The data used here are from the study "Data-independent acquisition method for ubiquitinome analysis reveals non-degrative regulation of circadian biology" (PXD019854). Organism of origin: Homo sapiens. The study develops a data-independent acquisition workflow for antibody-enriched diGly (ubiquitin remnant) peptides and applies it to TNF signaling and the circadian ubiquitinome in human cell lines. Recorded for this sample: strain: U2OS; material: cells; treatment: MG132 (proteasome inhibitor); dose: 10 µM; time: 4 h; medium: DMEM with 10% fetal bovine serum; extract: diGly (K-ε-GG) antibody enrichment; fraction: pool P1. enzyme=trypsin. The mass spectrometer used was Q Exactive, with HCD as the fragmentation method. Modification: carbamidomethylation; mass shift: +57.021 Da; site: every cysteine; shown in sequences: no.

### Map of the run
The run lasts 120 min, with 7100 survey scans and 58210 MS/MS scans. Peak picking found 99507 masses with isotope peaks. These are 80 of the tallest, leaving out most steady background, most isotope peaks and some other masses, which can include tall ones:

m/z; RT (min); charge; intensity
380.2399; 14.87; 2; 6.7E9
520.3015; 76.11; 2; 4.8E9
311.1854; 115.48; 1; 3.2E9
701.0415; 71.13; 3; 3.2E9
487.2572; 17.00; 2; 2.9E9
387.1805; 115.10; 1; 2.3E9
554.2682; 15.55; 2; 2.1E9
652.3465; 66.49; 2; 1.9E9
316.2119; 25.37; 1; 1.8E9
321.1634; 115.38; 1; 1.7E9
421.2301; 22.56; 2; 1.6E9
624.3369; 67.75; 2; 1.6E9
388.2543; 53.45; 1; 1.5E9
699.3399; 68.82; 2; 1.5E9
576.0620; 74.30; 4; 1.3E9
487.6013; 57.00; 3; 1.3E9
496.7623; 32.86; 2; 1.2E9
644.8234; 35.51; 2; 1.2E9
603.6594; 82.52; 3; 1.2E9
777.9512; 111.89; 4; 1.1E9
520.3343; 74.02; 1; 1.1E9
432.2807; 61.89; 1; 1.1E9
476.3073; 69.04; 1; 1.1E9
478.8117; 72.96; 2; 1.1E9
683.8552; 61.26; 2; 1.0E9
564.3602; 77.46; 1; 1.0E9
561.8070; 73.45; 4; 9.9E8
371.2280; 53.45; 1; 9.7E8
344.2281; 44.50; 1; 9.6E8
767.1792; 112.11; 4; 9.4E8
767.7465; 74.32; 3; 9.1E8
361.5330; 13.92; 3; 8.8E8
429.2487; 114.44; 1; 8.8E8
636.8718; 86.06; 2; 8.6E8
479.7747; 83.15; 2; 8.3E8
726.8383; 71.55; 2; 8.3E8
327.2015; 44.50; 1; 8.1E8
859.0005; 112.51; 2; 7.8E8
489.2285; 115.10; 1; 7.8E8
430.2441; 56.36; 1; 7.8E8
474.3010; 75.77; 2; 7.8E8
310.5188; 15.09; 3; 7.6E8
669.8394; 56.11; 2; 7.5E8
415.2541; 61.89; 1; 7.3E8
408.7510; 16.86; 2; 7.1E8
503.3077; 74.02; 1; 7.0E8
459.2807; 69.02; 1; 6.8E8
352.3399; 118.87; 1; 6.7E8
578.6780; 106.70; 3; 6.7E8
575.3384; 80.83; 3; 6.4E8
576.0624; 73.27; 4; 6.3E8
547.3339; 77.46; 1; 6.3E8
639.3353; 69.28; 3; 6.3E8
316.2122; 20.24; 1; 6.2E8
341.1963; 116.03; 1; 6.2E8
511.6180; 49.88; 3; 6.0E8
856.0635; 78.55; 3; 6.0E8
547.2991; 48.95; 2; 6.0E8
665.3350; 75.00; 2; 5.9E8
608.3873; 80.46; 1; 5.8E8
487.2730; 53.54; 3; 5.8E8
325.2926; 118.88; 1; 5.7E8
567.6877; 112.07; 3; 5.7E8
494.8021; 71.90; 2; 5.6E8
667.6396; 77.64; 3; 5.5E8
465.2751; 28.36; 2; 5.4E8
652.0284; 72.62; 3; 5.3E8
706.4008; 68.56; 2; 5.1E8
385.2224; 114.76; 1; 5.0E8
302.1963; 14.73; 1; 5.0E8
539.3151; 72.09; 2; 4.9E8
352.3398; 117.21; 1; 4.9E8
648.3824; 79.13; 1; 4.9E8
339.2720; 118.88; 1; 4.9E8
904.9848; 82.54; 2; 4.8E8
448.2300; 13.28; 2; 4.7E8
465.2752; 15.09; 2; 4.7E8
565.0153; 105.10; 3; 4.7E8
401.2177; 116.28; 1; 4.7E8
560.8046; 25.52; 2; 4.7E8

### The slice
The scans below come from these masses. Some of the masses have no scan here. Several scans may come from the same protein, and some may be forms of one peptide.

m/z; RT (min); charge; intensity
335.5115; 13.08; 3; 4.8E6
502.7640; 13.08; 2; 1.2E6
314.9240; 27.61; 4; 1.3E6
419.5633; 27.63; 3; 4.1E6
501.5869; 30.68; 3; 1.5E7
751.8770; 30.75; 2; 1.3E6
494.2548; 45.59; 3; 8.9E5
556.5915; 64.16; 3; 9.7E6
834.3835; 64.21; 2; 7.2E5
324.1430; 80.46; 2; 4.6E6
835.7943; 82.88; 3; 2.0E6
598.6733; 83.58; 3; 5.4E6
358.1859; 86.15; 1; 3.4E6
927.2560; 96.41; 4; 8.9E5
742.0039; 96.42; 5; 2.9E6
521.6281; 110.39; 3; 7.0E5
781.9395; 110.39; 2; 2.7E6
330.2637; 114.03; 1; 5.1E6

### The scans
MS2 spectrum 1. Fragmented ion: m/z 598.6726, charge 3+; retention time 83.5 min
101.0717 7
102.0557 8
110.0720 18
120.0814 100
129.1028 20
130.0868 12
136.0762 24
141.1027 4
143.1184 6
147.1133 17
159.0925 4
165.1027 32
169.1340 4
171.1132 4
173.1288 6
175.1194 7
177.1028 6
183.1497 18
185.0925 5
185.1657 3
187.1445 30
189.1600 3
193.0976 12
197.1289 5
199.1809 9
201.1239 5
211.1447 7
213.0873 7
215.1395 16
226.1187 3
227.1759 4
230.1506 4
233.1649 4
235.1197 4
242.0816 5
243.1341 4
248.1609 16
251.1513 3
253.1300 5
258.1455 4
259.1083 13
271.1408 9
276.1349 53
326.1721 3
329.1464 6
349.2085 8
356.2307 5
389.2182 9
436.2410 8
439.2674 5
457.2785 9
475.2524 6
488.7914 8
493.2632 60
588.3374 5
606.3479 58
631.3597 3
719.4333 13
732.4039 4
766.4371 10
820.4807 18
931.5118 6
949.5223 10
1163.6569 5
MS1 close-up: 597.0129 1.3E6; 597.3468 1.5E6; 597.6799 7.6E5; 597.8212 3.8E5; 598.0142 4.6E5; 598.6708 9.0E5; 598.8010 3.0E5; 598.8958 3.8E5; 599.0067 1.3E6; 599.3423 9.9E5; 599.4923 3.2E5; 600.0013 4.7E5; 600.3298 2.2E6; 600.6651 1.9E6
Proposed peptide: FQLK[GG]TIETLLGSTTK
Conf.: 0.99
From: DNA polymerase epsilon subunit 2 (POLE2, P56282)
Annotated peaks: 147.1133 is y1 | 248.1609 is y2 | 349.2085 is y3 | 436.2410 is y4 | 493.2632 is y5 | 606.3479 is y6 | 719.4333 is y7 | 820.4807 is y8 | 949.5223 is y9 | 1163.6569 is y11 | 276.1349 is b2 | 389.2182 is b3 | 631.3597 is b4 | 732.4039 is b5 | 129.1028 is y1-H2O | 130.0868 is y1-NH3 | 230.1506 is y2-H2O | 475.2524 is y5-H2O | 588.3374 is y6-H2O | 931.5118 is y9-H2O | 259.1083 is b2-NH3 | 143.1184 is internal LG-CO | 171.1132 is internal LG | 187.1445 is internal TI-CO | 197.1289 is internal TI-H2O | 199.1809 is internal LL-CO | 215.1395 is internal TI | 227.1759 is internal LL | 243.1341 is internal IE | 258.1455 is internal LGS | 356.2307 is internal LK[GG] | 439.2674 is internal LK[GG]T-H2O | 457.2785 is internal LK[GG]T | 101.0717 is imm(Q) | 102.0557 is imm(E) | 120.0814 is imm(F)

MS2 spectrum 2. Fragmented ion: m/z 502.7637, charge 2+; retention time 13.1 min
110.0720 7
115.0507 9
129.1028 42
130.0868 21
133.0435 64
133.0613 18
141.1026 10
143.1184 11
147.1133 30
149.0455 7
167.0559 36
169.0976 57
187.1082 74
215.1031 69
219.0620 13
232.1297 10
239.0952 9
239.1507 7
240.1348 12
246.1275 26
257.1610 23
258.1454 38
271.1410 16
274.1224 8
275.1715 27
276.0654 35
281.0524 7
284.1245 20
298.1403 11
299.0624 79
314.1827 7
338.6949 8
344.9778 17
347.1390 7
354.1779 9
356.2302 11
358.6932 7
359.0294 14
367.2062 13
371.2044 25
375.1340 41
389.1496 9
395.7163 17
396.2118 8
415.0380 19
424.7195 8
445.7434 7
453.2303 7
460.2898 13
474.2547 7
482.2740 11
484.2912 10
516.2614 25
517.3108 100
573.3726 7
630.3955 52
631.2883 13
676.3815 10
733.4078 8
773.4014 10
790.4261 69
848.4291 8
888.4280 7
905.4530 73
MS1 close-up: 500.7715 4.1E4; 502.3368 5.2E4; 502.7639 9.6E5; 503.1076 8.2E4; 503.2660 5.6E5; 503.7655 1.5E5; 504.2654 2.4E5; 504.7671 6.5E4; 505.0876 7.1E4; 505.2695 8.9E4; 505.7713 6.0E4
Proposed peptide: VDCLK[GG]QK
Conf.: 0.99
From: GTPase Era, mitochondrial (ERAL1, O75616)
Annotated peaks: 147.1133 is y1 | 275.1715 is y2 | 517.3108 is y3 | 630.3955 is y4 | 790.4261 is y5 | 395.7163 is y5++ | 905.4530 is y6 | 453.2303 is y6++ | 215.1031 is b2 | 375.1340 is b3 | 129.1028 is y1-H2O | 130.0868 is y1-NH3 | 257.1610 is y2-H2O | 258.1454 is y2-NH3 | 773.4014 is y5-NH3 | 888.4280 is y6-NH3 | 187.1082 is a2 | 347.1390 is a3 | 246.1275 is internal CL-CO | 274.1224 is internal CL | 276.0654 is internal DC | 356.2302 is internal LK[GG] | 371.2044 is internal K[GG]Q | 389.1496 is internal DCL | 484.2912 is internal LK[GG]Q | 516.2614 is internal CLK[GG] | 631.2883 is internal DCLK[GG] | 133.0435 is imm(C(cam))

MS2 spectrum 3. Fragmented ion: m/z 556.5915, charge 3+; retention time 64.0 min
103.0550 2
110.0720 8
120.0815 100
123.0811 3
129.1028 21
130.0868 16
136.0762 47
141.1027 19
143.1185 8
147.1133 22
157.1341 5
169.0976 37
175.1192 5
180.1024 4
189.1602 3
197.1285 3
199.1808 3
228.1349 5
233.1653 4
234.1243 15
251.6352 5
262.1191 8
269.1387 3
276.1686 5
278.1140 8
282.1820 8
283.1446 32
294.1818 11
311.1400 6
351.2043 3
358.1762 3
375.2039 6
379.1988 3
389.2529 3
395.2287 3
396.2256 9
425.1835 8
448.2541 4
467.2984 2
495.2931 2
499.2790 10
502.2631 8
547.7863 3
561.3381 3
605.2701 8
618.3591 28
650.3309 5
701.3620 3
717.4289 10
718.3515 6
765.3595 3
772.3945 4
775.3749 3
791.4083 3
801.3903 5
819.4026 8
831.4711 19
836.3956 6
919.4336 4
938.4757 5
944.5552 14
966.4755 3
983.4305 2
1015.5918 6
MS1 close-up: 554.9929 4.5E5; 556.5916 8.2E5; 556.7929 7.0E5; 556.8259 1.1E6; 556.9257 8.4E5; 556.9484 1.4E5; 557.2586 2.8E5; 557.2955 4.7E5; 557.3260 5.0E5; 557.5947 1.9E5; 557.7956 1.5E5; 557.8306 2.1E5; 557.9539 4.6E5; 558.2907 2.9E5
Proposed peptide: FYNFLM[Oxidation]ADNM[Oxidation]K[GG]K
Conf.: 0.99
From: Monoacylglycerol lipase ABHD2 (ABHD2, P08910)
Annotated peaks: 147.1133 is y1 | 389.2529 is y2 | 650.3309 is y4 | 765.3595 is y5 | 836.3956 is y6 | 983.4305 is y7 | 311.1400 is b2 | 425.1835 is b3 | 129.1028 is y1-H2O | 130.0868 is y1-NH3 | 701.3620 is y5-CH4SO | 772.3945 is y6-CH4SO | 919.4336 is y7-CH4SO | 283.1446 is a2 | 375.2039 is internal NFL | 120.0815 is imm(F) | 136.0762 is imm(Y)

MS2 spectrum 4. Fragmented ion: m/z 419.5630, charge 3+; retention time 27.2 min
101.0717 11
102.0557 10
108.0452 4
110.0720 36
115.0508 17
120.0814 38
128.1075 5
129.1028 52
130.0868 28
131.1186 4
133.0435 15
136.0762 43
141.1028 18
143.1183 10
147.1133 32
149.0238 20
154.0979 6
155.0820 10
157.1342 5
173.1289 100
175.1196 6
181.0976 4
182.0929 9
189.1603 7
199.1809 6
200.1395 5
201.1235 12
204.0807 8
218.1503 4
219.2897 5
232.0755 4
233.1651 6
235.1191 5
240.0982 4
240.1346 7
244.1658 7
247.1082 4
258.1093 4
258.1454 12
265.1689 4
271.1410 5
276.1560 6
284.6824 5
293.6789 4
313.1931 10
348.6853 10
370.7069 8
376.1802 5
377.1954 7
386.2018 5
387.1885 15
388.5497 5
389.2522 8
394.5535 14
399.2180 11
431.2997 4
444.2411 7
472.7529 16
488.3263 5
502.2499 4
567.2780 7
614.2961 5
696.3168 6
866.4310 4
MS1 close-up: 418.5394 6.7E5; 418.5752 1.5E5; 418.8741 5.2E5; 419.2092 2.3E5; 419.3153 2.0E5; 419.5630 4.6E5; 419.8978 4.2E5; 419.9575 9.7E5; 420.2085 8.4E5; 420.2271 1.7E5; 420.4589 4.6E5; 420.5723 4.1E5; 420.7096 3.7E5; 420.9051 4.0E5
Proposed peptide: QALFGDHVK[GG]K
Conf.: 0.99
From: Monoacylglycerol lipase ABHD2 (ABHD2, P08910)
Annotated peaks: 147.1133 is y1 | 389.2522 is y2 | 488.3263 is y3 | 370.7069 is y5++ | 399.2180 is y6++ | 472.7529 is y7++ | 129.1028 is y1-H2O | 130.0868 is y1-NH3 | 182.0929 is b2-H2O | 614.2961 is b6-H2O | 376.1802 is b7-H2O++ | 101.0717 is a1 | 110.0720 is imm(H) | 120.0814 is imm(F)

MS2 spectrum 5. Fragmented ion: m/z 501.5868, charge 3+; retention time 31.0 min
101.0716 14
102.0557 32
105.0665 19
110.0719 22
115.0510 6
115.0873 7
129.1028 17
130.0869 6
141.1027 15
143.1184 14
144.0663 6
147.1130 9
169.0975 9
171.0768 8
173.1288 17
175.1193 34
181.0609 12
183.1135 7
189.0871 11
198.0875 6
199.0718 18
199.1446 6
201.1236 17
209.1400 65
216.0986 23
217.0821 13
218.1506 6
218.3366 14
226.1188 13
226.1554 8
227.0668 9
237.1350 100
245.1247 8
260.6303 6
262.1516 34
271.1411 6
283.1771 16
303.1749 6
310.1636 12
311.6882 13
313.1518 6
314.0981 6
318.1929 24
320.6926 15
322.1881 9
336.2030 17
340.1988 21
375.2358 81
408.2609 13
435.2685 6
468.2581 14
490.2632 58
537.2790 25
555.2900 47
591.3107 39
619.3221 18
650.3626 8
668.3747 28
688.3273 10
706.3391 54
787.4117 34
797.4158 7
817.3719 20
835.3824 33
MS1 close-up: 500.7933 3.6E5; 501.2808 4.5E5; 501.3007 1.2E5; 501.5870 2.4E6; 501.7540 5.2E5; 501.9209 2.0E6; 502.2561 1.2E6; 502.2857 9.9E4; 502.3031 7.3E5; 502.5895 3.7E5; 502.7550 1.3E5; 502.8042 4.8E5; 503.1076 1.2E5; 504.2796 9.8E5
Proposed peptide: K[GG]PQSLEDTDLSR
Conf.: 0.99
From: Monoacylglycerol lipase ABHD2 (ABHD2, P08910)
Annotated peaks: 175.1193 is y1 | 262.1516 is y2 | 375.2358 is y3 | 490.2632 is y4 | 591.3107 is y5 | 706.3391 is y6 | 835.3824 is y7 | 340.1988 is b2 | 468.2581 is b3 | 555.2900 is b4 | 668.3747 is b5 | 797.4158 is b6 | 245.1247 is y2-NH3 | 688.3273 is y6-H2O | 817.3719 is y7-H2O | 322.1881 is b2-H2O | 226.1188 is b3-NH3++ | 537.2790 is b4-H2O | 650.3626 is b5-H2O | 173.1288 is internal SL-CO | 183.1135 is internal SL-H2O | 189.0871 is internal DT-CO | 198.0875 is internal QS-H2O | 199.0718 is internal DT-H2O | 201.1236 is internal SL | 216.0986 is internal QS | 217.0821 is internal DT | 313.1518 is internal PQS | 101.0716 is imm(Q) | 102.0557 is imm(E)

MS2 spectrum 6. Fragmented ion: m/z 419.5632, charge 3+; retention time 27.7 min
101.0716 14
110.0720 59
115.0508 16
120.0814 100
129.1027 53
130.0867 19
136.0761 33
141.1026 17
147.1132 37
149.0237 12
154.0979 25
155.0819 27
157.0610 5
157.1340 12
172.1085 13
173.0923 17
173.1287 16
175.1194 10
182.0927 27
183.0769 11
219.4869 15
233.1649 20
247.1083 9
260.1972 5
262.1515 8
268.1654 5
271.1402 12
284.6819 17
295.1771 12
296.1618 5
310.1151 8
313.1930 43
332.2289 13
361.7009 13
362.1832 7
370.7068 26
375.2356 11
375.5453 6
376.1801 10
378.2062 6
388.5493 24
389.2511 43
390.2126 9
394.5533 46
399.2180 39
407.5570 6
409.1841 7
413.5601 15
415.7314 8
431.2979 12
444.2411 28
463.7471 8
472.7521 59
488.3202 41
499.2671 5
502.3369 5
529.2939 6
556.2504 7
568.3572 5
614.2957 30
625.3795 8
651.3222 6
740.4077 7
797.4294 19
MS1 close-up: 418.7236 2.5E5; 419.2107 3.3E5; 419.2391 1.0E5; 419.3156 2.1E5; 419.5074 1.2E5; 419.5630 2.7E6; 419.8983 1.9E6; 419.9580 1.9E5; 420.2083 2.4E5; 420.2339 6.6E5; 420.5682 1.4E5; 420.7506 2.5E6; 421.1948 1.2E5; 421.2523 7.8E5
The same precursor as scan 4. Recurring here: that scan's y1, y2, y3, y5++, y6++ and y7++.
Proposed peptide: QALFGDHVK[GG]K
Conf.: 0.99
From: Monoacylglycerol lipase ABHD2 (ABHD2, P08910)
Annotated peaks: 147.1132 is y1 | 389.2511 is y2 | 488.3202 is y3 | 625.3795 is y4 | 740.4077 is y5 | 370.7068 is y5++ | 797.4294 is y6 | 399.2180 is y6++ | 472.7521 is y7++ | 529.2939 is y8++ | 129.1027 is y1-H2O | 130.0867 is y1-NH3 | 361.7009 is y5-H2O++ | 390.2126 is y6-H2O++ | 463.7471 is y7-H2O++ | 182.0927 is b2-H2O | 183.0769 is b2-NH3 | 295.1771 is b3-H2O | 296.1618 is b3-NH3 | 499.2671 is b5-H2O | 614.2957 is b6-H2O | 376.1801 is b7-H2O++ | 101.0716 is a1 | 172.1085 is a2 | 413.5601 is precursor-H2O+++ | 310.1151 is internal GDH | 409.1841 is internal GDHV | 110.0720 is imm(H) | 120.0814 is imm(F)

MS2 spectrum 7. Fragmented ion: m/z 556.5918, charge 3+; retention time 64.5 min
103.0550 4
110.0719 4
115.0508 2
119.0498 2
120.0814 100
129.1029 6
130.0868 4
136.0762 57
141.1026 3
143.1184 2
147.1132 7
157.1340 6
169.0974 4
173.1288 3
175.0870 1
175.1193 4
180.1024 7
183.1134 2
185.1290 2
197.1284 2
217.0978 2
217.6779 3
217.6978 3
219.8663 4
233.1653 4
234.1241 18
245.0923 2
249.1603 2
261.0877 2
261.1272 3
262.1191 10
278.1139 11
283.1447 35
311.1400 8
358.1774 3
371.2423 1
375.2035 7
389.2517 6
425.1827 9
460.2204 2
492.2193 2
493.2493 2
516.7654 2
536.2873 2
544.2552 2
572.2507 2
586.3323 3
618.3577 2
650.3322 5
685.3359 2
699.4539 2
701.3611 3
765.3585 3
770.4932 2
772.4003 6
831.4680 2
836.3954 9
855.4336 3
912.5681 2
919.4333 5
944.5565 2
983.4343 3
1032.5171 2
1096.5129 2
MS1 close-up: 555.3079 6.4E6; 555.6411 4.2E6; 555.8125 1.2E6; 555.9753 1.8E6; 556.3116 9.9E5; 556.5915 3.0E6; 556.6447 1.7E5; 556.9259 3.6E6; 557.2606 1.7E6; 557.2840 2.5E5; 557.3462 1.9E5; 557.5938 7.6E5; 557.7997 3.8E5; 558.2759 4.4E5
Same precursor as scan 3. Shared peaks include scan 3's b2, b3, y1, y2, y4, y5, y6 and y7.
Proposed peptide: FYNFLM[Oxidation]ADNM[Oxidation]K[GG]K
Conf.: 0.99
From: Monoacylglycerol lipase ABHD2 (ABHD2, P08910)
Annotated peaks: 147.1132 is y1 | 389.2517 is y2 | 536.2873 is y3 | 650.3322 is y4 | 765.3585 is y5 | 836.3954 is y6 | 983.4343 is y7 | 492.2193 is y7++ | 1096.5129 is y8 | 311.1400 is b2 | 425.1827 is b3 | 572.2507 is b4 | 685.3359 is b5 | 129.1029 is y1-H2O | 130.0868 is y1-NH3 | 371.2423 is y2-H2O | 586.3323 is y4-CH4SO | 701.3611 is y5-CH4SO | 772.4003 is y6-CH4SO | 919.4333 is y7-CH4SO | 460.2204 is y7-CH4SO++ | 1032.5171 is y8-CH4SO | 283.1447 is a2 | 544.2552 is a4 | 234.1241 is internal NF-CO | 261.1272 is internal LM[Oxidation] | 262.1191 is internal NF | 278.1139 is internal YN | 375.2035 is internal NFL | 120.0814 is imm(F) | 136.0762 is imm(Y)

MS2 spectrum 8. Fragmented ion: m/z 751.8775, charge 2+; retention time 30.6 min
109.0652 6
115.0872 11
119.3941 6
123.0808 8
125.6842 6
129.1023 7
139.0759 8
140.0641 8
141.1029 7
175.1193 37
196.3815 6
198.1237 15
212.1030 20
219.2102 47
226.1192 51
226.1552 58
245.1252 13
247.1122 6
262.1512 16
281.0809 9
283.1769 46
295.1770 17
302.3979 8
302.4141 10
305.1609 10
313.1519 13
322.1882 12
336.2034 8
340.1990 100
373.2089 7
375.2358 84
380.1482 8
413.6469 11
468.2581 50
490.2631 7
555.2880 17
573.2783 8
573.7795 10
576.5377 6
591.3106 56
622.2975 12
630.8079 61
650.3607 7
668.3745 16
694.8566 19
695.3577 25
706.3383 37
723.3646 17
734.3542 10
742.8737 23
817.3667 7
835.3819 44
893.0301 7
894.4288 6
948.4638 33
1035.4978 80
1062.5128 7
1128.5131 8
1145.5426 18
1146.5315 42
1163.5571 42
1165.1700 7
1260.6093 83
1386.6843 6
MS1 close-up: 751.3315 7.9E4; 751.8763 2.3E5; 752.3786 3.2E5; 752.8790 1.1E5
Same neutral mass as scan 5, at another charge and at about the same time. Shared peaks include that scan's b5, y1, y2, y3, y4, y5, y6 and y7.
Proposed peptide: K[GG]PQSLEDTDLSR
Conf.: 0.99
From: Monoacylglycerol lipase ABHD2 (ABHD2, P08910)
Annotated peaks: 175.1193 is y1 | 262.1512 is y2 | 375.2358 is y3 | 490.2631 is y4 | 591.3106 is y5 | 706.3383 is y6 | 835.3819 is y7 | 948.4638 is y8 | 1035.4978 is y9 | 1163.5571 is y10 | 1260.6093 is y11 | 630.8079 is y11++ | 340.1990 is b2 | 468.2581 is b3 | 555.2880 is b4 | 668.3745 is b5 | 1128.5131 is b9 | 245.1252 is y2-NH3 | 817.3667 is y7-H2O | 1145.5426 is y10-H2O | 1146.5315 is y10-NH3 | 573.2783 is y10-H2O++ | 622.2975 is y11-NH3++ | 322.1882 is b2-H2O | 650.3607 is b5-H2O | 894.4288 is b7-H2O | 742.8737 is precursor-H2O++ | 198.1237 is internal PQ-CO | 226.1192 is internal PQ | 313.1519 is internal PQS | 573.7795 is y10-H2O++ 13C

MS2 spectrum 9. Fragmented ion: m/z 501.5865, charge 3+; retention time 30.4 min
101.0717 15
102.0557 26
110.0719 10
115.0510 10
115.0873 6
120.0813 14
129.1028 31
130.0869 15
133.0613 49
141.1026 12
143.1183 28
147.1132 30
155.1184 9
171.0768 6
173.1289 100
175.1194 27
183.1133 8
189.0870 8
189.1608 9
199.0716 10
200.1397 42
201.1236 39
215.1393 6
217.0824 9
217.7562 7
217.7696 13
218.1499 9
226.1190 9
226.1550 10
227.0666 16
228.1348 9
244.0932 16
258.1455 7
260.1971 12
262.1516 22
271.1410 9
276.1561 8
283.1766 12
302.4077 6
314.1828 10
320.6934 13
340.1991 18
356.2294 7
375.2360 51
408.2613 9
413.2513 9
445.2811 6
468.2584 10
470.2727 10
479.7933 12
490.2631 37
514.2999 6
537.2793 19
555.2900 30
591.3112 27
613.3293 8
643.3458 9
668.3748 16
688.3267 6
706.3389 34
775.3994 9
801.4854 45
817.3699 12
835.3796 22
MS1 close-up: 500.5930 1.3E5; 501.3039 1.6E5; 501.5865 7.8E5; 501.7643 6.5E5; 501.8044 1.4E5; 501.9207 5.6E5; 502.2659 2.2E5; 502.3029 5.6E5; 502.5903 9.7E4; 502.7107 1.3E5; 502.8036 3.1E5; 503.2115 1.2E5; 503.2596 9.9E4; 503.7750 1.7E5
The same precursor as scan 5. Shared peaks include that scan's b5, y1, y2, y3, y4, y5, y6 and y7.
Proposed peptide: K[GG]PQSLEDTDLSR
Conf.: 0.99
From: Monoacylglycerol lipase ABHD2 (ABHD2, P08910)
Annotated peaks: 175.1194 is y1 | 262.1516 is y2 | 375.2360 is y3 | 490.2631 is y4 | 591.3112 is y5 | 706.3389 is y6 | 835.3796 is y7 | 340.1991 is b2 | 468.2584 is b3 | 555.2900 is b4 | 668.3748 is b5 | 688.3267 is y6-H2O | 817.3699 is y7-H2O | 226.1190 is b3-NH3++ | 537.2793 is b4-H2O | 101.0717 is imm(Q) | 102.0557 is imm(E)

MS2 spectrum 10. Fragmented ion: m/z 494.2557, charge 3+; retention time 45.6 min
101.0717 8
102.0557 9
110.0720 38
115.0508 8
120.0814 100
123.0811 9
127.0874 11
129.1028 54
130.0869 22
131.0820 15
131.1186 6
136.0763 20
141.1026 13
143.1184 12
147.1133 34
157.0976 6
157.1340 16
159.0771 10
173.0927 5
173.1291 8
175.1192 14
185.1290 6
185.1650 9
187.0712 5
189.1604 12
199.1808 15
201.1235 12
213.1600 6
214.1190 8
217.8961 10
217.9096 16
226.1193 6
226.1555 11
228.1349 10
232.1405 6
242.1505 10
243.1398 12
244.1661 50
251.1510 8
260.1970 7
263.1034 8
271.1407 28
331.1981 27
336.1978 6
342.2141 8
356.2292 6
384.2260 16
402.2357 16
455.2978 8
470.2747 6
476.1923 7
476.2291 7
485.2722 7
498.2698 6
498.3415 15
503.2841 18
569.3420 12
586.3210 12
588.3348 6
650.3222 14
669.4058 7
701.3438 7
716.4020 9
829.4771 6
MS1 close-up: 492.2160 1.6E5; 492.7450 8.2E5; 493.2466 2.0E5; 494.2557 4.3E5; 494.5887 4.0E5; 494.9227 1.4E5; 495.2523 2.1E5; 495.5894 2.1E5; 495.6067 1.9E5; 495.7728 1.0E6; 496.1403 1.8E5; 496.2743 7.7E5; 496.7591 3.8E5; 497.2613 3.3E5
Proposed peptide: VK[GG]LNFDM[Oxidation]TASPK
Conf.: 0.99
From: MYND-type zinc finger-containing chromatin reader ZMYND8 (ZMYND8, Q9ULU4)
Annotated peaks: 147.1133 is y1 | 244.1661 is y2 | 331.1981 is y3 | 402.2357 is y4 | 503.2841 is y5 | 650.3222 is y6 | 342.2141 is b2 | 455.2978 is b3 | 569.3420 is b4 | 129.1028 is y1-H2O | 130.0869 is y1-NH3 | 226.1555 is y2-H2O | 157.0976 is y3-H2O++ | 384.2260 is y4-H2O | 485.2722 is y5-H2O | 243.1398 is y5-H2O++ | 586.3210 is y6-CH4SO | 701.3438 is y7-CH4SO | 470.2747 is internal K[GG]LN | 120.0814 is imm(F)

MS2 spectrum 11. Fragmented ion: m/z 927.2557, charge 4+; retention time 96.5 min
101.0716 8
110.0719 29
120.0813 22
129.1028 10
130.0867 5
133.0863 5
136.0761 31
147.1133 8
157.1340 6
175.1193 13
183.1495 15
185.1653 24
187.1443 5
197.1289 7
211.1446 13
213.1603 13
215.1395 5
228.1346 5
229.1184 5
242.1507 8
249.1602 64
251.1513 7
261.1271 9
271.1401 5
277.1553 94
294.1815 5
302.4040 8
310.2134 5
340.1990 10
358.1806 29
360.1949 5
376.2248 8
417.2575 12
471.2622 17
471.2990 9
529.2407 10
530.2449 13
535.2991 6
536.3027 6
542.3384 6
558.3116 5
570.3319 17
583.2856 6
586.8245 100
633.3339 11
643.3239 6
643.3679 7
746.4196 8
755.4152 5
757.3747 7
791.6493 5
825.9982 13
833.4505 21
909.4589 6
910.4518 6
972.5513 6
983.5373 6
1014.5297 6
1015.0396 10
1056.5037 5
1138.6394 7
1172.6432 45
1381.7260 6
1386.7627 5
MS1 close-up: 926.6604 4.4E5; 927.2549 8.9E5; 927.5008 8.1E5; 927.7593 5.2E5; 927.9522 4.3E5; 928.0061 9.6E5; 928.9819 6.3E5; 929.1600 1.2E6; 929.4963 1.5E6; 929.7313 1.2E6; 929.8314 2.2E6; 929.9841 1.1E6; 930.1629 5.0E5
Proposed peptide: IYVPLM[Oxidation]LVNAADDPLVHESLLTIPK[GG]SLSEK[GG]R
Conf.: 0.35
From: Monoacylglycerol lipase ABHD2 (ABHD2, P08910), if the peptide is right
Annotated peaks: 175.1193 is y1 | 417.2575 is y2 | 633.3339 is y4 | 746.4196 is y5 | 833.4505 is y6 | 1172.6432 is y8 | 586.8245 is y8++ | 643.3679 is y9++ | 1386.7627 is y10 | 983.5373 is y15++ | 277.1553 is b2 | 376.2248 is b3 | 249.1602 is a2 | 183.1495 is internal PL-CO | 185.1653 is internal LV-CO | 187.1443 is internal LT-CO | 197.1289 is internal VP | 211.1446 is internal PL | 213.1603 is internal LV | 215.1395 is internal LT | 261.1271 is internal LM[Oxidation] | 310.2134 is internal VPL | 340.1990 is internal PK[GG] | 358.1806 is internal PLM[Oxidation] | 360.1949 is internal YVP | 471.2622 is internal PLM[Oxidation]L | 570.3319 is internal PLM[Oxidation]LV | 110.0719 is imm(H) | 136.0761 is imm(Y)

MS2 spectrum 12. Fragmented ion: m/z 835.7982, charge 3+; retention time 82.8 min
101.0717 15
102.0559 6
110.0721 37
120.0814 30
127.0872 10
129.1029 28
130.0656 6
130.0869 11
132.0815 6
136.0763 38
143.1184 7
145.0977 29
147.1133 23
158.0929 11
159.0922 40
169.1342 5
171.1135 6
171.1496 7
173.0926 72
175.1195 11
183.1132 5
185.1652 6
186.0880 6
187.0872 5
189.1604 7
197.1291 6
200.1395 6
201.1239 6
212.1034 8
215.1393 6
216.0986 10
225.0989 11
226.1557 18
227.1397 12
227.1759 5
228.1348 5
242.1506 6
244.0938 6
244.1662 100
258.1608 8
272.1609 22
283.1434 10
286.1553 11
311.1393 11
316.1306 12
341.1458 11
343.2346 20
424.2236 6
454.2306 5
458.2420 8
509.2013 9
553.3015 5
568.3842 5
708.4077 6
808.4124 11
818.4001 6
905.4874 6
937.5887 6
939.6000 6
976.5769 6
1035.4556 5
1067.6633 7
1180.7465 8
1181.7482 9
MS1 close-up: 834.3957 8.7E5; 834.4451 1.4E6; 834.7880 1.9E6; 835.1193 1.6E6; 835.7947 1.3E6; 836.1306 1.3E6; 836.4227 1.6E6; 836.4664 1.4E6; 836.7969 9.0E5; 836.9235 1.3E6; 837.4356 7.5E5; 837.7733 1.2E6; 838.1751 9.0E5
Proposed peptide: TAVWEEGPGGELVIQQK[GG]LLVPK
Conf.: 0.90
From: GTPase Era, mitochondrial (ERAL1, O75616)
Annotated peaks: 147.1133 is y1 | 244.1662 is y2 | 343.2346 is y3 | 939.6000 is y7 | 1067.6633 is y8 | 1180.7465 is y9 | 173.0926 is b2 | 272.1609 is b3 | 458.2420 is b4 | 129.1029 is y1-H2O | 130.0869 is y1-NH3 | 226.1557 is y2-H2O | 227.1397 is y2-NH3 | 145.0977 is a2 | 143.1184 is internal AV-CO | 169.1342 is internal VP-CO | 171.1135 is internal AV | 197.1291 is internal VP | 212.1034 is internal GPG | 227.1759 is internal LL | 242.1506 is internal IQ | 244.0938 is internal GGE | 258.1608 is internal VW-CO | 286.1553 is internal VW | 316.1306 is internal WE | 341.1458 is internal EGPG | 454.2306 is internal PGGEL | 553.3015 is internal PGGELV | 568.3842 is internal K[GG]LLV | 101.0717 is imm(Q) | 102.0559 is imm(E) | 159.0922 is imm(W) | 1181.7482 is y9 13C

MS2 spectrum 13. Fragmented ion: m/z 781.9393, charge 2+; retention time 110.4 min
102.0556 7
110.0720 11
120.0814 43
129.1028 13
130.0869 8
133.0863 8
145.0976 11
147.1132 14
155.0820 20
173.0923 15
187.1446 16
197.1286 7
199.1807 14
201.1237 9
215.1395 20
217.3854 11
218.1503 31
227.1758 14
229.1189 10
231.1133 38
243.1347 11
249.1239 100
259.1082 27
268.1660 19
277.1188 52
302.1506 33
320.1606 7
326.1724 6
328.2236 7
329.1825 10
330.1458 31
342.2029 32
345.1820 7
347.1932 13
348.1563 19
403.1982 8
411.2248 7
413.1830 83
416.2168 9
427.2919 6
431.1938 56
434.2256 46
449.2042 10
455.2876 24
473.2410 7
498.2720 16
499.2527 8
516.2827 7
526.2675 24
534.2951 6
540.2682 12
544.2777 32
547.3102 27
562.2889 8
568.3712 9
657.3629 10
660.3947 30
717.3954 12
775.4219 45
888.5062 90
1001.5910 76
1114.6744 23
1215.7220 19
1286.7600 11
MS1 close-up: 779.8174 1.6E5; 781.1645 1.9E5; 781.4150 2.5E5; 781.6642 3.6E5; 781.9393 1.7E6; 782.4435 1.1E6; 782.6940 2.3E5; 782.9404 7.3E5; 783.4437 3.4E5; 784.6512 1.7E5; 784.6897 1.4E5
Proposed peptide: EFATLIIDILSEAK
Conf.: 0.99
From: ARF GTPase-activating protein GIT1 (GIT1, Q9Y2X7)
Annotated peaks: 147.1132 is y1 | 218.1503 is y2 | 347.1932 is y3 | 434.2256 is y4 | 547.3102 is y5 | 660.3947 is y6 | 775.4219 is y7 | 888.5062 is y8 | 1001.5910 is y9 | 1114.6744 is y10 | 1215.7220 is y11 | 1286.7600 is y12 | 277.1188 is b2 | 348.1563 is b3 | 449.2042 is b4 | 562.2889 is b5 | 129.1028 is y1-H2O | 130.0869 is y1-NH3 | 201.1237 is y2-NH3 | 329.1825 is y3-H2O | 416.2168 is y4-H2O | 259.1082 is b2-H2O | 330.1458 is b3-H2O | 431.1938 is b4-H2O | 544.2777 is b5-H2O | 657.3629 is b6-H2O | 102.0556 is a1 | 249.1239 is a2 | 320.1606 is a3 | 534.2951 is a5 | 145.0976 is internal AT-CO | 155.0820 is internal AT-H2O | 173.0923 is internal AT | 187.1446 is internal TL-CO | 197.1286 is internal TL-H2O | 199.1807 is internal LI-CO | 215.1395 is internal TL | 227.1758 is internal LI | 229.1189 is internal ID | 328.2236 is internal TLI | 342.2029 is internal IID | 455.2876 is internal LIID | 120.0814 is imm(F)

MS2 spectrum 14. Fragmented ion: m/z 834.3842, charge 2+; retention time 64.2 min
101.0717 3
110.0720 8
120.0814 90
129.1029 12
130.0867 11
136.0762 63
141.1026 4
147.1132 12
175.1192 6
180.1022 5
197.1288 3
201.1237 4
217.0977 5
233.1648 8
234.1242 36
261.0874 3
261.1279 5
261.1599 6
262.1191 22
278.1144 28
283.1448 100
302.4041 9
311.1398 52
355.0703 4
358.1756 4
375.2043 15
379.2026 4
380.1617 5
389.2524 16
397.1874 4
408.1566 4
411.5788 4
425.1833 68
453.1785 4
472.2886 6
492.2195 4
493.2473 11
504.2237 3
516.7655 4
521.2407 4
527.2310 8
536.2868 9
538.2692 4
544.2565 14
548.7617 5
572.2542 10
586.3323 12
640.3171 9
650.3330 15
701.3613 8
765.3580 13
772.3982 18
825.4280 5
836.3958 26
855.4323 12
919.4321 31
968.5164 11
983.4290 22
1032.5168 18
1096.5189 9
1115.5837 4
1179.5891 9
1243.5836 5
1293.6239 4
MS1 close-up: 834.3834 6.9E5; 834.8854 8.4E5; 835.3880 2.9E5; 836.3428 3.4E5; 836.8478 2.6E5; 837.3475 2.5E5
The same neutral mass as scan 7, in a different charge state and at about the same time. Shared peaks include scan 7's y2, y3, y4, y5, y6, y7, y7++ and y8.
Proposed peptide: FYNFLM[Oxidation]ADNM[Oxidation]K[GG]K
Conf.: 0.99
From: Monoacylglycerol lipase ABHD2 (ABHD2, P08910)
Annotated peaks: 147.1132 is y1 | 389.2524 is y2 | 536.2868 is y3 | 650.3330 is y4 | 765.3580 is y5 | 836.3958 is y6 | 983.4290 is y7 | 492.2195 is y7++ | 1096.5189 is y8 | 548.7617 is y8++ | 1243.5836 is y9 | 311.1398 is b2 | 425.1833 is b3 | 572.2542 is b4 | 129.1029 is y1-H2O | 130.0867 is y1-NH3 | 472.2886 is y3-CH4SO | 586.3323 is y4-CH4SO | 701.3613 is y5-CH4SO | 772.3982 is y6-CH4SO | 919.4321 is y7-CH4SO | 1032.5168 is y8-CH4SO | 516.7655 is y8-CH4SO++ | 1179.5891 is y9-CH4SO | 1293.6239 is y10-CH4SO | 408.1566 is b3-NH3 | 283.1448 is a2 | 397.1874 is a3 | 544.2565 is a4 | 233.1648 is internal FL-CO | 234.1242 is internal NF-CO | 261.1279 is internal LM[Oxidation] | 261.1599 is internal FL | 262.1191 is internal NF | 278.1144 is internal YN | 375.2043 is internal NFL | 504.2237 is internal NM[Oxidation]K[GG] | 538.2692 is internal YNFL | 120.0814 is imm(F) | 136.0762 is imm(Y)

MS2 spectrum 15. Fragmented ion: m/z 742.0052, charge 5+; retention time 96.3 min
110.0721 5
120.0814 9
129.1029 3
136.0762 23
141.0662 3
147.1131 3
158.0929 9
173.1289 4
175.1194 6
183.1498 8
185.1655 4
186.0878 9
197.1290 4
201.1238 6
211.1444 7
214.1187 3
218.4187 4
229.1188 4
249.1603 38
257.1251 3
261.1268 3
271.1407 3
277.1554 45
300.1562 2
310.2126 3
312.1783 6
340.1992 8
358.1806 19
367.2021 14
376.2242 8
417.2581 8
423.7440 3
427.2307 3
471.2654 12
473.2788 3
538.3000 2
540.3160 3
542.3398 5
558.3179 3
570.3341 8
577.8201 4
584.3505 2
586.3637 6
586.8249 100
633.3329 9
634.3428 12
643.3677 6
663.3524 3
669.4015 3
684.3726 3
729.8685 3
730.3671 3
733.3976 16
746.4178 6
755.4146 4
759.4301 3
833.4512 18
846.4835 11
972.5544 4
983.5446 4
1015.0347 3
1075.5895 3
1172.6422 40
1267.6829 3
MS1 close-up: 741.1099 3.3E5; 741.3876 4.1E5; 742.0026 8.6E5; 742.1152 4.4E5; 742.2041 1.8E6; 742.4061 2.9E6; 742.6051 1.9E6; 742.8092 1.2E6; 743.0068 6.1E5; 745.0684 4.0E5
Proposed peptide: IYVPLM[Oxidation]LVNAADDPLVHESLLTIPK[GG]SLSEK[GG]R
Conf.: 0.90
From: Monoacylglycerol lipase ABHD2 (ABHD2, P08910)
Annotated peaks: 175.1194 is y1 | 417.2581 is y2 | 633.3329 is y4 | 746.4178 is y5 | 833.4512 is y6 | 1075.5895 is y7 | 538.3000 is y7++ | 1172.6422 is y8 | 586.8249 is y8++ | 643.3677 is y9++ | 983.5446 is y15++ | 277.1554 is b2 | 376.2242 is b3 | 473.2788 is b4 | 586.3637 is b5 | 733.3976 is b6 | 846.4835 is b7 | 1267.6829 is b23++ | 158.0929 is y1-NH3 | 577.8201 is y8-H2O++ | 669.4015 is b6-CH4SO | 249.1603 is a2 | 173.1289 is internal SL-CO | 183.1498 is internal PL-CO | 186.0878 is internal NA | 197.1290 is internal VP | 201.1238 is internal SL | 211.1444 is internal PL | 214.1187 is internal VN | 257.1251 is internal NAA | 261.1268 is internal LM[Oxidation] | 310.2126 is internal VPL | 340.1992 is internal PK[GG] | 358.1806 is internal PLM[Oxidation] | 427.2307 is internal PK[GG]S | 471.2654 is internal PLM[Oxidation]L | 540.3160 is internal IPK[GG]S | 570.3341 is internal PLM[Oxidation]LV | 663.3524 is internal PLVHES | 684.3726 is internal PLM[Oxidation]LVN | 110.0721 is imm(H) | 136.0762 is imm(Y)

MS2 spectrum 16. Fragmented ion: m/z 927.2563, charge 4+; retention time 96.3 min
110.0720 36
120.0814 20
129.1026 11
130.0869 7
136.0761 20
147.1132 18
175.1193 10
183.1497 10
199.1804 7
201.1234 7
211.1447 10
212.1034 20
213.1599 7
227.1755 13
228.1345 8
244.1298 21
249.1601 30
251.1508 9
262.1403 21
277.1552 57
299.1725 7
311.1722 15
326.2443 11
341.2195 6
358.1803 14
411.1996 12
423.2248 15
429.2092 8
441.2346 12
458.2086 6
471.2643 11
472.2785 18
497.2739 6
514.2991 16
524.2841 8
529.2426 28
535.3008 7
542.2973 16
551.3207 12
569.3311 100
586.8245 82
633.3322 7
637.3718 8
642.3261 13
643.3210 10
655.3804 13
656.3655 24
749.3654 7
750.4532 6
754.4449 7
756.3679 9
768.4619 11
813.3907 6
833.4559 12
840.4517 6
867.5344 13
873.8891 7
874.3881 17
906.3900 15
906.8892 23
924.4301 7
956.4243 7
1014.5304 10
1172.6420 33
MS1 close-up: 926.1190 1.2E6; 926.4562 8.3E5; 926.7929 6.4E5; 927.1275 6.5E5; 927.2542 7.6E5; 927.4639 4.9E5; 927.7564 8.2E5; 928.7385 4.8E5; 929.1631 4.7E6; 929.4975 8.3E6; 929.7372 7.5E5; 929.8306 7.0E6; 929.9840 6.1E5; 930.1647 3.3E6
Proposed peptide: IYVPLM[Oxidation]LVNAADDPLVHESLLTIPK[GG]SLSEK[GG]R
Conf.: 0.35
From: Monoacylglycerol lipase ABHD2 (ABHD2, P08910), if the peptide is right
Annotated peaks: 175.1193 is y1 | 633.3322 is y4 | 833.4559 is y6 | 1172.6420 is y8 | 586.8245 is y8++ | 277.1552 is b2 | 249.1601 is a2 | 358.1803 is internal PLM[Oxidation] | 471.2643 is internal PLM[Oxidation]L | 110.0720 is imm(H) | 136.0761 is imm(Y)

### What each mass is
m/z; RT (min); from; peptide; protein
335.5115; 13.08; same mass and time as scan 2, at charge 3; VDCLK[GG]QK; ERAL1
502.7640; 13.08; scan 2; VDCLK[GG]QK; ERAL1
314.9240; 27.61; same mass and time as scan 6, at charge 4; QALFGDHVK[GG]K; ABHD2
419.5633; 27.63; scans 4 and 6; QALFGDHVK[GG]K; ABHD2
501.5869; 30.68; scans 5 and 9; K[GG]PQSLEDTDLSR; ABHD2
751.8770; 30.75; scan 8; K[GG]PQSLEDTDLSR; ABHD2
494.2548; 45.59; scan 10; VK[GG]LNFDM[Oxidation]TASPK; ZMYND8
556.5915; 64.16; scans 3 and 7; FYNFLM[Oxidation]ADNM[Oxidation]K[GG]K; ABHD2
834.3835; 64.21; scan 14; FYNFLM[Oxidation]ADNM[Oxidation]K[GG]K; ABHD2
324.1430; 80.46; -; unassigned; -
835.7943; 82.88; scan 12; TAVWEEGPGGELVIQQK[GG]LLVPK; ERAL1
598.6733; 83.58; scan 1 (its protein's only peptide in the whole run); FQLK[GG]TIETLLGSTTK; POLE2 (rests on one peptide)
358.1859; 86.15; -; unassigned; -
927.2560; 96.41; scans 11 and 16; IYVPLM[Oxidation]LVNAADDPLVHESLLTIPK[GG]SLSEK[GG]R (only a guess); ABHD2, if the peptide is right
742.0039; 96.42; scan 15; IYVPLM[Oxidation]LVNAADDPLVHESLLTIPK[GG]SLSEK[GG]R; ABHD2
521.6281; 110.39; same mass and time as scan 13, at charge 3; EFATLIIDILSEAK; GIT1
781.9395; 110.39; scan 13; EFATLIIDILSEAK; GIT1
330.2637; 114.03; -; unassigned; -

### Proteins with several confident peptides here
- Scans 2 and 12: 2 peptides of GTPase Era, mitochondrial (ERAL1, O75616). These scans cover residues 238-244 and 372-393 of its 437 residues.
- Scans 3, 4, 5, 6, 7, 8, 9, 14 and 15: 4 peptides of Monoacylglycerol lipase ABHD2 (ABHD2, P08910). These scans cover residues 255-266, 273-293 and 333-363 of its 425 residues. Scans 11 and 16 may belong here too.